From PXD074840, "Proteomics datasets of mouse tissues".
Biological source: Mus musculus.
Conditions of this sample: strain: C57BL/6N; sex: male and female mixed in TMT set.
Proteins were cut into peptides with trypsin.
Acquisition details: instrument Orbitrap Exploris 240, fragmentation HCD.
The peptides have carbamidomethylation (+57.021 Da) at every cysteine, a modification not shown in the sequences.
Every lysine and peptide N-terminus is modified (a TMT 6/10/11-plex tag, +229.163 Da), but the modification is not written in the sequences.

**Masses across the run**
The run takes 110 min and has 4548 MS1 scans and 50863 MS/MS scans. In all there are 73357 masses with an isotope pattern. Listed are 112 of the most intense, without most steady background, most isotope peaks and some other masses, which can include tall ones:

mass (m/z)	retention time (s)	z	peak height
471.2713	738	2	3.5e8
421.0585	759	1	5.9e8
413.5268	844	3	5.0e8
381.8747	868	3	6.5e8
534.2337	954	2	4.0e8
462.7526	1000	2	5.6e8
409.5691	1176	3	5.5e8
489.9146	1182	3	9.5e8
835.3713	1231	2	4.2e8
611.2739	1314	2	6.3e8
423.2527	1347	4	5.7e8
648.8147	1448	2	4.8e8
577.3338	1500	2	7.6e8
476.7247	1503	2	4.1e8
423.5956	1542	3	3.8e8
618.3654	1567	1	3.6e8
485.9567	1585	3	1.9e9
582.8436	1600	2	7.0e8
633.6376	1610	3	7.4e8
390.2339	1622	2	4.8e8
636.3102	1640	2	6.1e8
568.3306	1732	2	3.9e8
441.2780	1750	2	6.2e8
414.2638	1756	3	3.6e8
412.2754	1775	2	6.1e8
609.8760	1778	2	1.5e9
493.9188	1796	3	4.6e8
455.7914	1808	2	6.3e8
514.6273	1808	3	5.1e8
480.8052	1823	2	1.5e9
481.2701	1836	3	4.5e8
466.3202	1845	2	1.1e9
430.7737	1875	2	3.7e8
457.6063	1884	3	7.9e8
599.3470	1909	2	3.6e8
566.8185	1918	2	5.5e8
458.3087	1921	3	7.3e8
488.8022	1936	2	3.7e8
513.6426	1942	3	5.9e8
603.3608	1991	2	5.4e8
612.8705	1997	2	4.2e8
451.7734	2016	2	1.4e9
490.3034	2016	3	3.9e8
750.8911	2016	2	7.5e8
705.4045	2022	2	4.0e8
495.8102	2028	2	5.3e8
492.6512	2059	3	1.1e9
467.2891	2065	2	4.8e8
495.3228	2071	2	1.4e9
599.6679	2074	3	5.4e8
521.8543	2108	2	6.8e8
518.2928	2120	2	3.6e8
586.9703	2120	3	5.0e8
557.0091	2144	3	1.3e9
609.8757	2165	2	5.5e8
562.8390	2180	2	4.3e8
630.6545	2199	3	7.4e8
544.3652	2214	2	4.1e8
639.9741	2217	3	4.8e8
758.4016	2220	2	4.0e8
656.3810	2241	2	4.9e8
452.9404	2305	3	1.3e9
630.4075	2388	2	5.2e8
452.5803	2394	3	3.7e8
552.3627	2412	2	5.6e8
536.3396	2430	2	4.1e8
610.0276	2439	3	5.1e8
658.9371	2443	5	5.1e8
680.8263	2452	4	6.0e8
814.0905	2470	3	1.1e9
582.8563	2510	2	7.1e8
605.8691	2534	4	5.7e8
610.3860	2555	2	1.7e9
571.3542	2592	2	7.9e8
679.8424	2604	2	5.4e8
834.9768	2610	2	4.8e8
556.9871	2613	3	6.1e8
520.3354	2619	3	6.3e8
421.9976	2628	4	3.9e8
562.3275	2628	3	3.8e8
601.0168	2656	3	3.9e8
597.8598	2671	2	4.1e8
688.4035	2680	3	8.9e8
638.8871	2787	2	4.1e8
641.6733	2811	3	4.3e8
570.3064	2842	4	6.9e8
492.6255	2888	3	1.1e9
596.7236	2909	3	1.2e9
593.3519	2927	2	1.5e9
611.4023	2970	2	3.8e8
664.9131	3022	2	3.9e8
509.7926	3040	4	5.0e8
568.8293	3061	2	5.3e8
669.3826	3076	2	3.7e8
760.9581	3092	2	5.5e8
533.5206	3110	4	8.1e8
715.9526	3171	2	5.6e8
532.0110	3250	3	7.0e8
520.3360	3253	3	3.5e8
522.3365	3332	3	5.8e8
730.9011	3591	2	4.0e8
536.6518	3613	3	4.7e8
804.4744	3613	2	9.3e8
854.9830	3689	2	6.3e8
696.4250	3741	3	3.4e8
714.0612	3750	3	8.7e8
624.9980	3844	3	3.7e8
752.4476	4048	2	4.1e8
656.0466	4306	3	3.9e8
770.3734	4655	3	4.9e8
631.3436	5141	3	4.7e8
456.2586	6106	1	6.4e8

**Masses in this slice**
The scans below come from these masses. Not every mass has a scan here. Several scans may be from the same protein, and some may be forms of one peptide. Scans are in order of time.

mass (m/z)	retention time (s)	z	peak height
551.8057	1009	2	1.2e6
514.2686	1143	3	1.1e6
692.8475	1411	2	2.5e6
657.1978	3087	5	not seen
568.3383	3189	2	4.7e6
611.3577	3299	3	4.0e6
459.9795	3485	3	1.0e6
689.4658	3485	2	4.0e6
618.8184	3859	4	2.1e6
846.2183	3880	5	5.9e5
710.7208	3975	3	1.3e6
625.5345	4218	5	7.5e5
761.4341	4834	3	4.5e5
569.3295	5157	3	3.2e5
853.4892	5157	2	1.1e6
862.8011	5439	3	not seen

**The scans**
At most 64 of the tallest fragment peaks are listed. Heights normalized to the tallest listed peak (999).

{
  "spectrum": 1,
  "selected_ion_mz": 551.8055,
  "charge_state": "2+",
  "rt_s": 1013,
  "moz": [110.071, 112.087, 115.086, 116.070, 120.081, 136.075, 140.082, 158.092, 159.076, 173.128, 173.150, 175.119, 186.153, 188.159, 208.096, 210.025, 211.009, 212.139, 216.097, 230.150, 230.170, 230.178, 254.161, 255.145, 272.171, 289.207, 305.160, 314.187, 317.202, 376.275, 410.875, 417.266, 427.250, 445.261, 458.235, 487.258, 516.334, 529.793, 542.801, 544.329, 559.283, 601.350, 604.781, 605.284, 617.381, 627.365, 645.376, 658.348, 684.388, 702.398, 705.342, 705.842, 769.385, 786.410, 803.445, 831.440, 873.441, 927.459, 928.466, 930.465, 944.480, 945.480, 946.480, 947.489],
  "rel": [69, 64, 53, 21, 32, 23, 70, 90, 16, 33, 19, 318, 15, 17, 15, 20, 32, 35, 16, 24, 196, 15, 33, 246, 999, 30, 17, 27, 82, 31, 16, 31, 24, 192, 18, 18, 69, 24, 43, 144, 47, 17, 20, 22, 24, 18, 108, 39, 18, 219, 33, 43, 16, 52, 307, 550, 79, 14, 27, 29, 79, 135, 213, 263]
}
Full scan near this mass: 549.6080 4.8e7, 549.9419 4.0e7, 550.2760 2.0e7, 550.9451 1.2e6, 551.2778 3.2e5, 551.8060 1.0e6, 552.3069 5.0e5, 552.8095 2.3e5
Assignment: SQVTGEPR
Match confidence: near certain
Other contenders: none found
From: Junctional sarcoplasmic reticulum protein 1 (Jsrp1, Q3MI48)
Fragment ions:
immonium R-NH3	112.087
y1-NH3+	158.092
int(TG)	159.076
y1+	175.119
tag ion	230.170
y2-H2O+	254.161
y2-NH3+	255.145
y2+	272.171
a1+	289.207
b1+	317.202
a2+	417.266
b2-H2O+	427.250
b2+	445.261
y4+	458.235
a3+	516.334
precursor-H2O++	542.801
b3+	544.329
y5+	559.283
a4+	617.381
b4-H2O+	627.365
b4+	645.376
y6+	658.348
b5-H2O+	684.388
b5+	702.398
y7-NH3+	769.385
y7+	786.410
a6+	803.445
b6+	831.440

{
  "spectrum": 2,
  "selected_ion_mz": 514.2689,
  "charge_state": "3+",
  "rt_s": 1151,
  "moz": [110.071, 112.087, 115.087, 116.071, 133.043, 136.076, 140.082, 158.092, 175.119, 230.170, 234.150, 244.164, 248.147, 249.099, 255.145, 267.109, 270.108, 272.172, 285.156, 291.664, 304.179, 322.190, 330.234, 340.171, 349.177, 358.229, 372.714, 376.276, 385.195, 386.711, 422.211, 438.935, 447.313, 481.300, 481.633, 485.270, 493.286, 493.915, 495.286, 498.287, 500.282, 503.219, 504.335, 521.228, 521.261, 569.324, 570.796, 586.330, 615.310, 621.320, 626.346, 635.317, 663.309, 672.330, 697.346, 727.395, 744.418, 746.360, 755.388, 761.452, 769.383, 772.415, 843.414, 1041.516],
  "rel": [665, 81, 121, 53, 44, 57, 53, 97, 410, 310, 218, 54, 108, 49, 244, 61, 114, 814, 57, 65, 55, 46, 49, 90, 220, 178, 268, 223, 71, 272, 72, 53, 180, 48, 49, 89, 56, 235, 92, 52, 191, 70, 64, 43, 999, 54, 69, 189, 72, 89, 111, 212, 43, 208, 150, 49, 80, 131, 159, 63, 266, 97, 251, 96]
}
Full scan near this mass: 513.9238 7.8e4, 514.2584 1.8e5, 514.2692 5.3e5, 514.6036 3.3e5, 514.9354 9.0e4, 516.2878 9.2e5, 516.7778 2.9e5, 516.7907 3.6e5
Assignment: REAGEPGDVEPR
Match confidence: near certain
Other contenders: none found
From: Ras GTPase-activating protein-binding protein 1 (G3bp1, P97855)
Fragment ions:
immonium R-NH3	112.087
y1-NH3+	158.092
y1+	175.119
tag ion	230.170
y2-NH3+	255.145
int(PGD)	270.108
y2+	272.172
b4++	322.190
y7++	385.195
b5++	386.711
b2-NH3+	498.287
y4+	500.282
b8++	521.261
b3-NH3+	569.324
b9++	570.796
y5+	615.310
b4-NH3+	626.346
b10++	635.317
y6+	672.330
a5+	744.418
b5-NH3+	755.388
y7+	769.383
b5+	772.415
b8+	1041.516

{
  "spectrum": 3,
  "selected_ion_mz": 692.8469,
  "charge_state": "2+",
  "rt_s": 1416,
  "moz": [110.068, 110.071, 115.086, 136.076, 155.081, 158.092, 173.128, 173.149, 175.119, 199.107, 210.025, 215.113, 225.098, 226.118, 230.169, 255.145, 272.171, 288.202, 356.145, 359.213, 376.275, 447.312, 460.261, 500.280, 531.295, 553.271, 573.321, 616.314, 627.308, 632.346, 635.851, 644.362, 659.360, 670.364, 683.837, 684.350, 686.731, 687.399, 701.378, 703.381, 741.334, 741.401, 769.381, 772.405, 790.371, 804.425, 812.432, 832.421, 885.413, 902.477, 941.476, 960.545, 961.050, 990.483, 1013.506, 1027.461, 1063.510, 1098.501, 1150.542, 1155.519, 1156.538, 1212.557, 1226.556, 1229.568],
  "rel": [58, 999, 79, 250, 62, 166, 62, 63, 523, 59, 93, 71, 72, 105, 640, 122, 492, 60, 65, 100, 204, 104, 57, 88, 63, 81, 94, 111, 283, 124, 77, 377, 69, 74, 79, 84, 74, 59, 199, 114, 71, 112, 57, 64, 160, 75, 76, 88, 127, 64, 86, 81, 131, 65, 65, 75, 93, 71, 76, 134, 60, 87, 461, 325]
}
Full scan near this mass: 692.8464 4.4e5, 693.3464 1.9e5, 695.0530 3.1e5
Assignment: GASQAGMTGYGR
Match confidence: very likely
Other contenders: none found
Fragment ions:
immonium Y	136.076
y1-NH3+	158.092
y1+	175.119
y2-NH3+	215.113
tag ion	230.169
y5+	553.271
b4+	573.321
b5+	644.362
precursor-H2O++	683.837
b6-NH3+	684.350
b6+	701.378
y7+	741.334
a7+	804.425
b7+	832.421
b9+	990.483
y10+	1027.461
y11+	1098.501
Probably co-isolated: EAGEPGDVEPR, 2+, precursor 692.85. Ions: y2+ 272.171, y4+ 500.280, b4+ 616.314, y7+ 769.381, b7+ 885.413

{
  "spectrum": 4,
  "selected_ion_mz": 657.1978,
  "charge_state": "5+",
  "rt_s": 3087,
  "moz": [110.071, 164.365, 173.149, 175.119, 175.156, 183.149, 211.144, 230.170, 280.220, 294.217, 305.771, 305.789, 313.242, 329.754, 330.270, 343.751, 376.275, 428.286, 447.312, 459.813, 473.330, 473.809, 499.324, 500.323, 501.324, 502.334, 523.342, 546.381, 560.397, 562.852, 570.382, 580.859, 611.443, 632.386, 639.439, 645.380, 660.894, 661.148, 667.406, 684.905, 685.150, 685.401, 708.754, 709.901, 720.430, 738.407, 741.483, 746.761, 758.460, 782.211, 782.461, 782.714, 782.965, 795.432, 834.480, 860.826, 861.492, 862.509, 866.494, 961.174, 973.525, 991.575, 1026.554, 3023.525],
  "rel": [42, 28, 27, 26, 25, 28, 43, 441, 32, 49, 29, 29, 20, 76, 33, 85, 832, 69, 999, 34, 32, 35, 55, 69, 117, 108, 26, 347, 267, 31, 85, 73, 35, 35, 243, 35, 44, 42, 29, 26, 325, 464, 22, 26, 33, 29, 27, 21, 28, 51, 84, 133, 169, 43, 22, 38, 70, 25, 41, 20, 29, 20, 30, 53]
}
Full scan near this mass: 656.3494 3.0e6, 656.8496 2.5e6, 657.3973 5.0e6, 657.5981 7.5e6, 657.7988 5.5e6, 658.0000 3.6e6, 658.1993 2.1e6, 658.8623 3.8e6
Assignment: KVPYVDEEGNLVKPLRPNGIK
Match confidence: near certain
Other contenders: none found
From: UDP-N-acetylhexosamine pyrophosphorylase-like protein 1 (Uap1l1, Q3TW96)
Fragment ions:
tag ion	230.170
b1++	294.217
b2++	343.751
y1+	376.275
b4++	473.809
b5++	523.342
y3+	546.381
b6++	580.859
b7++	645.380
b8++	709.901
b13+++	720.430
b9++	738.407
b10++	795.432

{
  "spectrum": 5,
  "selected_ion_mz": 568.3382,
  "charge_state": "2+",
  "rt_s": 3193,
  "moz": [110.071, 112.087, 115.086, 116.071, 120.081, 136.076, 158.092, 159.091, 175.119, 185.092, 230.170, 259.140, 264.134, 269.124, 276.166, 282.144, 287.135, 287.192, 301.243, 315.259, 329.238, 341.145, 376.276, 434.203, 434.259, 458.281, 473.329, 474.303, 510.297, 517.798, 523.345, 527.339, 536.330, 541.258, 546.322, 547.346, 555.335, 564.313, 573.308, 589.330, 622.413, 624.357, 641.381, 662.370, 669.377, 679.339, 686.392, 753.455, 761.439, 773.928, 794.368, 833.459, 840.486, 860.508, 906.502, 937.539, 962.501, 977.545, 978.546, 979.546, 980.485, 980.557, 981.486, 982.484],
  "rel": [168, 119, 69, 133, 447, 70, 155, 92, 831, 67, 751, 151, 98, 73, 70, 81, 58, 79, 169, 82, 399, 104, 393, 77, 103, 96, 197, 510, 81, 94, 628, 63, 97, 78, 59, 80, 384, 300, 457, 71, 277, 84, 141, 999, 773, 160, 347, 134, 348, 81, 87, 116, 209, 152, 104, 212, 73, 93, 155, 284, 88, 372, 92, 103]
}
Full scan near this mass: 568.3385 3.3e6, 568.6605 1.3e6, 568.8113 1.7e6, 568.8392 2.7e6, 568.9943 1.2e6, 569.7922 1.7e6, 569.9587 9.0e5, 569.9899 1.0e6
Assignment: GFLDVVTR
Match confidence: near certain
Other contenders: none found
From: UDP-N-acetylhexosamine pyrophosphorylase-like protein 1 (Uap1l1, Q3TW96)
Fragment ions:
immonium R-NH3	112.087
immonium F	120.081
y1-NH3+	158.092
y1+	175.119
tag ion	230.170
y2-NH3+	259.140
y2+	276.166
b1+	287.192
b2+	434.259
y4+	474.303
b3+	547.346
y5+	589.330
b4+	662.370
b5+	761.439
b6+	860.508

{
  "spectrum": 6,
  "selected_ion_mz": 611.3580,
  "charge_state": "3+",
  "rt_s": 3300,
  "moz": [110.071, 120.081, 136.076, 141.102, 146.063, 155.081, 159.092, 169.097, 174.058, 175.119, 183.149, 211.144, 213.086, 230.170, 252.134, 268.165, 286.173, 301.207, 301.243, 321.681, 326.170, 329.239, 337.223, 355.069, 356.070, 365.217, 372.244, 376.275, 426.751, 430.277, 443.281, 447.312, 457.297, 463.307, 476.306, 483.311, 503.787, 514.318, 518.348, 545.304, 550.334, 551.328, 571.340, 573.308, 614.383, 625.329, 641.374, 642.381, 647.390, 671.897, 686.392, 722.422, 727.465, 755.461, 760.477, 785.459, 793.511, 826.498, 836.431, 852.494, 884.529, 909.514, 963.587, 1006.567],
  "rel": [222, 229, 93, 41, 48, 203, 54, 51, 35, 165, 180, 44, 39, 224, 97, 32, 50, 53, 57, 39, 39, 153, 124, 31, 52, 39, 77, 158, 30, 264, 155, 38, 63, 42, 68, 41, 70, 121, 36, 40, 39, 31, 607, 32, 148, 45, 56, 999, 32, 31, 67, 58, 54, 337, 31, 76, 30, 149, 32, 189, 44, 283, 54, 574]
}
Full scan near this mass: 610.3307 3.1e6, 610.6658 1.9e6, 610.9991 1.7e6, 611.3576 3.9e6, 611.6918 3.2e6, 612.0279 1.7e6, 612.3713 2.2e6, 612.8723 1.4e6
Assignment: AAAAGALAPGPLPDLAAR
Match confidence: near certain
Other contenders: none found
From: UDP-N-acetylhexosamine pyrophosphorylase-like protein 1 (Uap1l1, Q3TW96)
Fragment ions:
int(AP-CO)	141.102
int(PG)	155.081
int(AP)	169.097
y1+	175.119
int(PL-CO)	183.149
int(PL)	211.144
int(PD)	213.086
tag ion	230.170
int(PGP)	252.134
int(GPL)	268.165
b1+	301.207
y6++	321.681
int(LPD)	326.170
int(PGPL)	365.217
b2+	372.244
y8++	426.751
y4+	430.277
b3+	443.281
y10++	503.787
b4+	514.318
y5+	545.304
b5+	571.340
a6+	614.383
y6-NH3+	625.329
b6+	642.381
y15-H2O++	686.392
a7+	727.465
b7+	755.461
b8+	826.498
y8+	852.494
y9+	909.514
y10+	1006.567

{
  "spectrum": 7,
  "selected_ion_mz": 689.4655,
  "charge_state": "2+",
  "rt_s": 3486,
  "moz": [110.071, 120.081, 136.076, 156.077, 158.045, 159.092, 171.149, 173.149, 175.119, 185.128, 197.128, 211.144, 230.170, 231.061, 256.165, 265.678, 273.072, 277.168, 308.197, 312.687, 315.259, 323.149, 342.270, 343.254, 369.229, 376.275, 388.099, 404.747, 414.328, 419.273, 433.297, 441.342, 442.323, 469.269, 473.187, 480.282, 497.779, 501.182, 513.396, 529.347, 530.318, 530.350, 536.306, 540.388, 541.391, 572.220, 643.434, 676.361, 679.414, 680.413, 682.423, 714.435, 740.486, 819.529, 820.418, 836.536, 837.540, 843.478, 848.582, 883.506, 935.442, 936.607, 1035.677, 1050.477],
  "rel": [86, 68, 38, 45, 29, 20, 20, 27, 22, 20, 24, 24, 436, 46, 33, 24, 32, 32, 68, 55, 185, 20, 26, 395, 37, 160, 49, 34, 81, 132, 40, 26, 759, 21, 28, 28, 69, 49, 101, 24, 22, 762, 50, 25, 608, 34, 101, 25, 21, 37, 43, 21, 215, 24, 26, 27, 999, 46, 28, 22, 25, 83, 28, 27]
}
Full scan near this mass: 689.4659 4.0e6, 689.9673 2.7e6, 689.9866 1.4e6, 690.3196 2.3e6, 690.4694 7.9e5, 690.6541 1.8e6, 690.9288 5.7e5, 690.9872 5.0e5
Assignment: IVVPPLPGK
Match confidence: near certain
Other contenders: none found
From: Sorting nexin-12 (Snx12, O70493)
Fragment ions:
int(VP)	197.128
int(PL)	211.144
tag ion	230.170
int(PPL)	308.197
a1+	315.259
b1+	343.254
y1+	376.275
a2+	414.328
y6++	419.273
y2+	433.297
b2+	442.323
a3+	513.396
y3+	530.350
b3+	541.391
y4+	643.434
y5+	740.486
y6+	837.540
b6+	848.582
y7+	936.607
y8+	1035.677

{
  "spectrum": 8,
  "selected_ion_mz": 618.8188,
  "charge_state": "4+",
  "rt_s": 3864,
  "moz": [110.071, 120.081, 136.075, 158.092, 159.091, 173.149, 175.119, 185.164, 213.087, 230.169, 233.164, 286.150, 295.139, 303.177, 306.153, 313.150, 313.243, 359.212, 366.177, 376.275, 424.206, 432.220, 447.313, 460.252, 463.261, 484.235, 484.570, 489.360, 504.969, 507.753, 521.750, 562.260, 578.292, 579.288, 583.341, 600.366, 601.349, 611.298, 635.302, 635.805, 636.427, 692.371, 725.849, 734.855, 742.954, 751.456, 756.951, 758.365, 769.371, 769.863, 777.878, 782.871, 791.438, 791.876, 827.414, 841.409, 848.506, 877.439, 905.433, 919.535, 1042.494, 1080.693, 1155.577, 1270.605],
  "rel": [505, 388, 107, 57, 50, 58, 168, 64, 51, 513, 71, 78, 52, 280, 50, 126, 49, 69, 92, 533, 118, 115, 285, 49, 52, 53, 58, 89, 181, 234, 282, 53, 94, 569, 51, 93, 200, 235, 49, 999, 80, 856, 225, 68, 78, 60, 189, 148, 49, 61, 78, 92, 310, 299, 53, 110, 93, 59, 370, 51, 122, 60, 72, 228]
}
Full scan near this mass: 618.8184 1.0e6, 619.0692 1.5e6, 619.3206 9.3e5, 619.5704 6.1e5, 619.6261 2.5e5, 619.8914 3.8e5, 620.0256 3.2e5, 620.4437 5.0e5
Assignment: EHDFFHLDPTNVVLFEQR
Match confidence: near certain
Other contenders: none found
From: UDP-N-acetylhexosamine pyrophosphorylase-like protein 1 (Uap1l1, Q3TW96)
Fragment ions:
immonium H	110.071
immonium F	120.081
y1-NH3+	158.092
y1+	175.119
int(DP)	213.087
tag ion	230.169
y2-NH3+	286.150
int(PTN-H2O)	295.139
y2+	303.177
b3++	306.153
int(PTN)	313.150
b1+	359.212
int(HLD)	366.177
b8+++	424.206
y3+	432.220
b6++	521.750
y4-NH3+	562.260
b7++	578.292
y4+	579.288
b3+	611.298
b8++	635.805
y5+	692.371
b10-H2O++	725.849
b10++	734.855
b4+	758.365
b11-H2O++	782.871
y6+	791.438
b11++	791.876
b12++	841.409
a5+	877.439
b5+	905.433
b6+	1042.494
b7+	1155.577
b8+	1270.605

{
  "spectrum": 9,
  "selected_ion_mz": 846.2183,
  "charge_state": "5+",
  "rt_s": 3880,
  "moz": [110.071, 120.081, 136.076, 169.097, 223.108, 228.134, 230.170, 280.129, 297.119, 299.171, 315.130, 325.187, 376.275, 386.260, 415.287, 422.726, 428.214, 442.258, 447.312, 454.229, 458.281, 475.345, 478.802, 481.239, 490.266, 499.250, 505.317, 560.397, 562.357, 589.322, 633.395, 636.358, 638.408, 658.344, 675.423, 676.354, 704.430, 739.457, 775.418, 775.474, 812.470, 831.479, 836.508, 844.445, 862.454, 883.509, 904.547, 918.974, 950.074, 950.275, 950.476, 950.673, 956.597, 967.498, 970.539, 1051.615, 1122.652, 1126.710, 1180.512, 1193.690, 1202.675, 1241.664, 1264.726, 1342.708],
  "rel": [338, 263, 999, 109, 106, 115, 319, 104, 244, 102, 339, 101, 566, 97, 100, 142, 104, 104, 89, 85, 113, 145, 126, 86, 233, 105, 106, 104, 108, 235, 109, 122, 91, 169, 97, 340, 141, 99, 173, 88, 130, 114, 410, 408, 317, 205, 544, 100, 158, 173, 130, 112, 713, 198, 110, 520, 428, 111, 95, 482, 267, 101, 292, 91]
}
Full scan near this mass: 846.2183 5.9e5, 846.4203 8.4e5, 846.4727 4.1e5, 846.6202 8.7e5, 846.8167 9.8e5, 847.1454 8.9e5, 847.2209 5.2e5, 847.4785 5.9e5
Assignment: EVMSVSYASTNLEWLHGCPPPYHTFEEPTYVK
Match confidence: very likely
Other contenders: none found
From: Cytochrome c oxidase subunit 1 (Mtco1, P00397)
Fragment ions:
immonium H	110.071
immonium F	120.081
immonium Y	136.076
tag ion	230.170
y1+	376.275
b2+	458.281
y2+	475.345
b3+	589.322
y3+	638.408
b4-H2O+	658.344
b4+	676.354
y4+	739.457
b5+	775.418
y5+	836.508
b6-H2O+	844.445
b6+	862.454
y13++	918.974
y14++	967.498
y8+	1241.664
y9+	1342.708
Probably co-isolated: GVPESLASGEGAGAGLPALDLAK, 3+, precursor 846.81. Ions: b2+ 386.260, y2+ 447.312, y3+ 560.397, y4+ 675.423, b6+ 812.470, b7+ 883.509, y7+ 956.597, b8+ 970.539, y9+ 1126.710

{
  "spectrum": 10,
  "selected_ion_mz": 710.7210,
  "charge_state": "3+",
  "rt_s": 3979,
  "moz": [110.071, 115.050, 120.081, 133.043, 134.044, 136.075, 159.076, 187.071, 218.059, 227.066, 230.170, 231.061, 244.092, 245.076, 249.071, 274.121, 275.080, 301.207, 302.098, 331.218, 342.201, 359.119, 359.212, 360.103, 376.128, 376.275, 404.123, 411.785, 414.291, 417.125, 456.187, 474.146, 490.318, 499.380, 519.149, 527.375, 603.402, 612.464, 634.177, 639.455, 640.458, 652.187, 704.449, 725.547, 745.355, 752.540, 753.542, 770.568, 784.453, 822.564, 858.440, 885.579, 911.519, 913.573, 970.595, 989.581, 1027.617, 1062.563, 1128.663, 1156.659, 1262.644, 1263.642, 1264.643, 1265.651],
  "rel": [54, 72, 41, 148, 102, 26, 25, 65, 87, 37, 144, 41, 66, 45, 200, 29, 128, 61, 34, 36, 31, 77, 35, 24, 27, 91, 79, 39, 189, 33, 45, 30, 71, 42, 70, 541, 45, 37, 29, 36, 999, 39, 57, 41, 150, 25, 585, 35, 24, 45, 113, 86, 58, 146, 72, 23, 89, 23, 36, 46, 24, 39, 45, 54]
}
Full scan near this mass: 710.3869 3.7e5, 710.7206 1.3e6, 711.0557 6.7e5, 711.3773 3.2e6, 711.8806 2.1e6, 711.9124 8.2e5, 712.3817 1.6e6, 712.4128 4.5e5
Assignment: TPSDDLPWGDLTLNK
Match confidence: very likely
Other contenders: none found
From: Junctional sarcoplasmic reticulum protein 1 (Jsrp1, Q3MI48)
Fragment ions:
tag ion	230.170
b1+	331.218
y1+	376.275
y2+	490.318
y3+	603.402
y4+	704.449
b5+	745.355
b6+	858.440
y7+	989.581

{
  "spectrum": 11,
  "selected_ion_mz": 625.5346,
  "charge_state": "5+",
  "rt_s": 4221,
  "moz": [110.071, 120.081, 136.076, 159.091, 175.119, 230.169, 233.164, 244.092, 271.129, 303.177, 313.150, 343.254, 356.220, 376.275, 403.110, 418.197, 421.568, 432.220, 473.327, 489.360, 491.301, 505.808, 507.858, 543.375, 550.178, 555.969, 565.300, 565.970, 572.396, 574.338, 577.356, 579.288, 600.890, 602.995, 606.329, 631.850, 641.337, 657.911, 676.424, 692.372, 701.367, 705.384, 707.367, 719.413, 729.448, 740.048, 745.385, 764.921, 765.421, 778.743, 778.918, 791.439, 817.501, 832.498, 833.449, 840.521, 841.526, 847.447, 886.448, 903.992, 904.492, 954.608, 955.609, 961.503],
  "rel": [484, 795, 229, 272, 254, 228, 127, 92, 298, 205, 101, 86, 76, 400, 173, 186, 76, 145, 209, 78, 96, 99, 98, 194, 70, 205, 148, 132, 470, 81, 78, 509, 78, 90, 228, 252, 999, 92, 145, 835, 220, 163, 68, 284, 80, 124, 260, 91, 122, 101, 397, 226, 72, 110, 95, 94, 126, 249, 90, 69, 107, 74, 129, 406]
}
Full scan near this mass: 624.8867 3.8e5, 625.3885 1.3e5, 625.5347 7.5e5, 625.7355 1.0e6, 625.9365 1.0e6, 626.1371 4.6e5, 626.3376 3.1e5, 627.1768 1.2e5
Compared with scan 8, the neutral mass is about 651.39 Da heavier. Recurring here: scan 8's y1+, y2+, y3+, y4+, y5+ and y6+. Moved by the same mass, divided by the ion's charge: scan 8's b3++ to 631.850 (b6++ here), b6++ to 847.447 (b9++ here), b7++ to 903.992 (b10++ here), b8++ to 961.503 (b11++ here), b8+++ to 641.337 (b11+++ here).
Assignment: FFKEHDFFHLDPTNVVLFEQR
Match confidence: near certain
Other contenders: none found
From: UDP-N-acetylhexosamine pyrophosphorylase-like protein 1 (Uap1l1, Q3TW96)
Fragment ions:
immonium H	110.071
immonium F	120.081
y1+	175.119
tag ion	230.169
y2+	303.177
int(PTN)	313.150
b6+++	421.568
y3+	432.220
b4++	505.808
b9+++	565.300
b5++	574.338
y4+	579.288
b10+++	602.995
b6++	631.850
b11+++	641.337
y5+	692.372
b7++	705.384
b13+++	707.367
b14+++	745.385
b8++	778.918
y6+	791.439
b9++	847.447
b10++	903.992
b10++ M+1	904.492
b11++	961.503

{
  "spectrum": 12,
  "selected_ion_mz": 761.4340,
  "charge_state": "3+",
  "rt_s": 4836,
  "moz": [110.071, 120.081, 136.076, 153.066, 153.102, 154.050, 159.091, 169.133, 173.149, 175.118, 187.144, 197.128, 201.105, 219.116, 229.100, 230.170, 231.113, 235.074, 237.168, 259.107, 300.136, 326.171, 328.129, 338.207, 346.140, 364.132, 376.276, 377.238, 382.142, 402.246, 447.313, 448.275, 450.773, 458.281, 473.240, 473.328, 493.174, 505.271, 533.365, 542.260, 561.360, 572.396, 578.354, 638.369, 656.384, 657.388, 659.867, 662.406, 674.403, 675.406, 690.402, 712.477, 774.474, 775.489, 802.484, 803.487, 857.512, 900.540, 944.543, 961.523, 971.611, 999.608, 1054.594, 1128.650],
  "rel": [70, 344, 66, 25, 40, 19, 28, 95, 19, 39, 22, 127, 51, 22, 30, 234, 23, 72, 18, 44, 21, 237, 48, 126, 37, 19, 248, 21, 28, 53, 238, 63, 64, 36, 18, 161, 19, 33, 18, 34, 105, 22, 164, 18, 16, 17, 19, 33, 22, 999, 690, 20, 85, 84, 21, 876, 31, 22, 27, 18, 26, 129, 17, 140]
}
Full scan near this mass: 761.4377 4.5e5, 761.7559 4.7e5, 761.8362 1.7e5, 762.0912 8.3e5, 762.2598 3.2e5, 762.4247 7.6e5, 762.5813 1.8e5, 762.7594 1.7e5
Assignment: unidentified

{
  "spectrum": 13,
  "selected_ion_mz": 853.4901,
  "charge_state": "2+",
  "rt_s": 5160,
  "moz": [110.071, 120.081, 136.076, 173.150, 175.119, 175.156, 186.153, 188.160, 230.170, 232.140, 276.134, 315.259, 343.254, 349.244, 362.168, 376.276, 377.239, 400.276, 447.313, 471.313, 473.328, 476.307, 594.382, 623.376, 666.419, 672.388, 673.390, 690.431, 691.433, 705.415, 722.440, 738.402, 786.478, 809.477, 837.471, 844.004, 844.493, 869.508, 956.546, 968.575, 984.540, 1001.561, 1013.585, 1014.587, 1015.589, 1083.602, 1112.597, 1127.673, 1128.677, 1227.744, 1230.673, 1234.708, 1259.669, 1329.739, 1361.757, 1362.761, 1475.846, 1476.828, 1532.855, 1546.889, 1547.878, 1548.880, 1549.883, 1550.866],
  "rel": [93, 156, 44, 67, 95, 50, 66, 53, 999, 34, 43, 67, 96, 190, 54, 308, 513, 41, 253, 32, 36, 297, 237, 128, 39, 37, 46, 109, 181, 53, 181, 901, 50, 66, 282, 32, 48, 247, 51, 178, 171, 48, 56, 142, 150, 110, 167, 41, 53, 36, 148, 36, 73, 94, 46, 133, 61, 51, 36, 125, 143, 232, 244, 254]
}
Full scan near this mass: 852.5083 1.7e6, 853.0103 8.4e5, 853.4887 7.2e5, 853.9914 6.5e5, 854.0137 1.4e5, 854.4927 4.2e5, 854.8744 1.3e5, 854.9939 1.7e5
Assignment: FVFDVFQFAK
Match confidence: near certain
Other contenders: none found
From: UDP-N-acetylhexosamine pyrophosphorylase-like protein 1 (Uap1l1, Q3TW96)
Fragment ions:
immonium F	120.081
tag ion	230.170
int(FQ)	276.134
a1+	349.244
int(VFD)	362.168
y1+	376.276
b1+	377.239
y2+	447.313
b2+	476.307
y3+	594.382
b3+	623.376
y4-NH3+	705.415
y4+	722.440
b4+	738.402
a5+	809.477
b5+	837.471
y5+	869.508
a6+	956.546
y6+	968.575
b6+	984.540
y7+	1083.602
b7+	1112.597
y8+	1230.673
b8+	1259.669
y9+	1329.739

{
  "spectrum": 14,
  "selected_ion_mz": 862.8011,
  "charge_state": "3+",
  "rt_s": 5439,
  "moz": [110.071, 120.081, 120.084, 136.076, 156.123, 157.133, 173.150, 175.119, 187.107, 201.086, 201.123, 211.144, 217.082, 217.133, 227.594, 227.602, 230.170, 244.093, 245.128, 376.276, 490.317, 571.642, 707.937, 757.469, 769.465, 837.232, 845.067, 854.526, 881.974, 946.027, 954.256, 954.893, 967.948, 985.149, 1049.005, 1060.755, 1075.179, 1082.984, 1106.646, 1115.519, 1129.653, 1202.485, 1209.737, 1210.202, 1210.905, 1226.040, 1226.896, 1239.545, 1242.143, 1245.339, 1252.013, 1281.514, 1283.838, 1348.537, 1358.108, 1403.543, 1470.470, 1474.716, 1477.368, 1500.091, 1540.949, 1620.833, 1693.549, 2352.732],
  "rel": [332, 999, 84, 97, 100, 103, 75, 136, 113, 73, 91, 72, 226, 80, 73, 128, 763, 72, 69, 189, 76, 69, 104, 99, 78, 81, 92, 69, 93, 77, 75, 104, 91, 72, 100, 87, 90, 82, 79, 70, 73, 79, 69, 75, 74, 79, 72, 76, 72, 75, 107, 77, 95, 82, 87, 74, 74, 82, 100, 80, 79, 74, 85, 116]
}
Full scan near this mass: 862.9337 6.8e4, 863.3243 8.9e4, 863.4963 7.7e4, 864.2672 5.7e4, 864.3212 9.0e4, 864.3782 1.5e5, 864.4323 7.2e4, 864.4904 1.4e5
Assignment: unknown

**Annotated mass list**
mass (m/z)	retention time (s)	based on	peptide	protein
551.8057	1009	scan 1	SQVTGEPR	Jsrp1
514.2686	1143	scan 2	REAGEPGDVEPR	G3bp1
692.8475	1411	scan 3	GASQAGMTGYGR	-
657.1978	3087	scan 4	KVPYVDEEGNLVKPLRPNGIK	Uap1l1
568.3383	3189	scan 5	GFLDVVTR	Uap1l1
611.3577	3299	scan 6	AAAAGALAPGPLPDLAAR	Uap1l1
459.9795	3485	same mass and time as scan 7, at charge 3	IVVPPLPGK	Snx12
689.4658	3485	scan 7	IVVPPLPGK	Snx12
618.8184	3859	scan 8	EHDFFHLDPTNVVLFEQR	Uap1l1
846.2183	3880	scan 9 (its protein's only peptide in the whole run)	EVMSVSYASTNLEWLHGCPPPYHTFEEPTYVK	Mtco1 (rests on one peptide)
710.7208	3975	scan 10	TPSDDLPWGDLTLNK	Jsrp1
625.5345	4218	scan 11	FFKEHDFFHLDPTNVVLFEQR	Uap1l1
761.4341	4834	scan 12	unlabelled	-
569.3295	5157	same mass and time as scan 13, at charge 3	FVFDVFQFAK	Uap1l1
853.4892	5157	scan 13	FVFDVFQFAK	Uap1l1
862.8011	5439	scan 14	unlabelled	-

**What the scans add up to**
- Scans 1 and 10: 2 peptides of Junctional sarcoplasmic reticulum protein 1 (Jsrp1, Q3MI48). These scans cover residues 116-130 and 271-278 of its 332 residues.
- Scans 4, 5, 6, 8, 11 and 13: 6 peptides of UDP-N-acetylhexosamine pyrophosphorylase-like protein 1 (Uap1l1, Q3TW96). These scans cover residues 53-70, 180-200, 339-346, 360-380 and 384-393 of its 507 residues.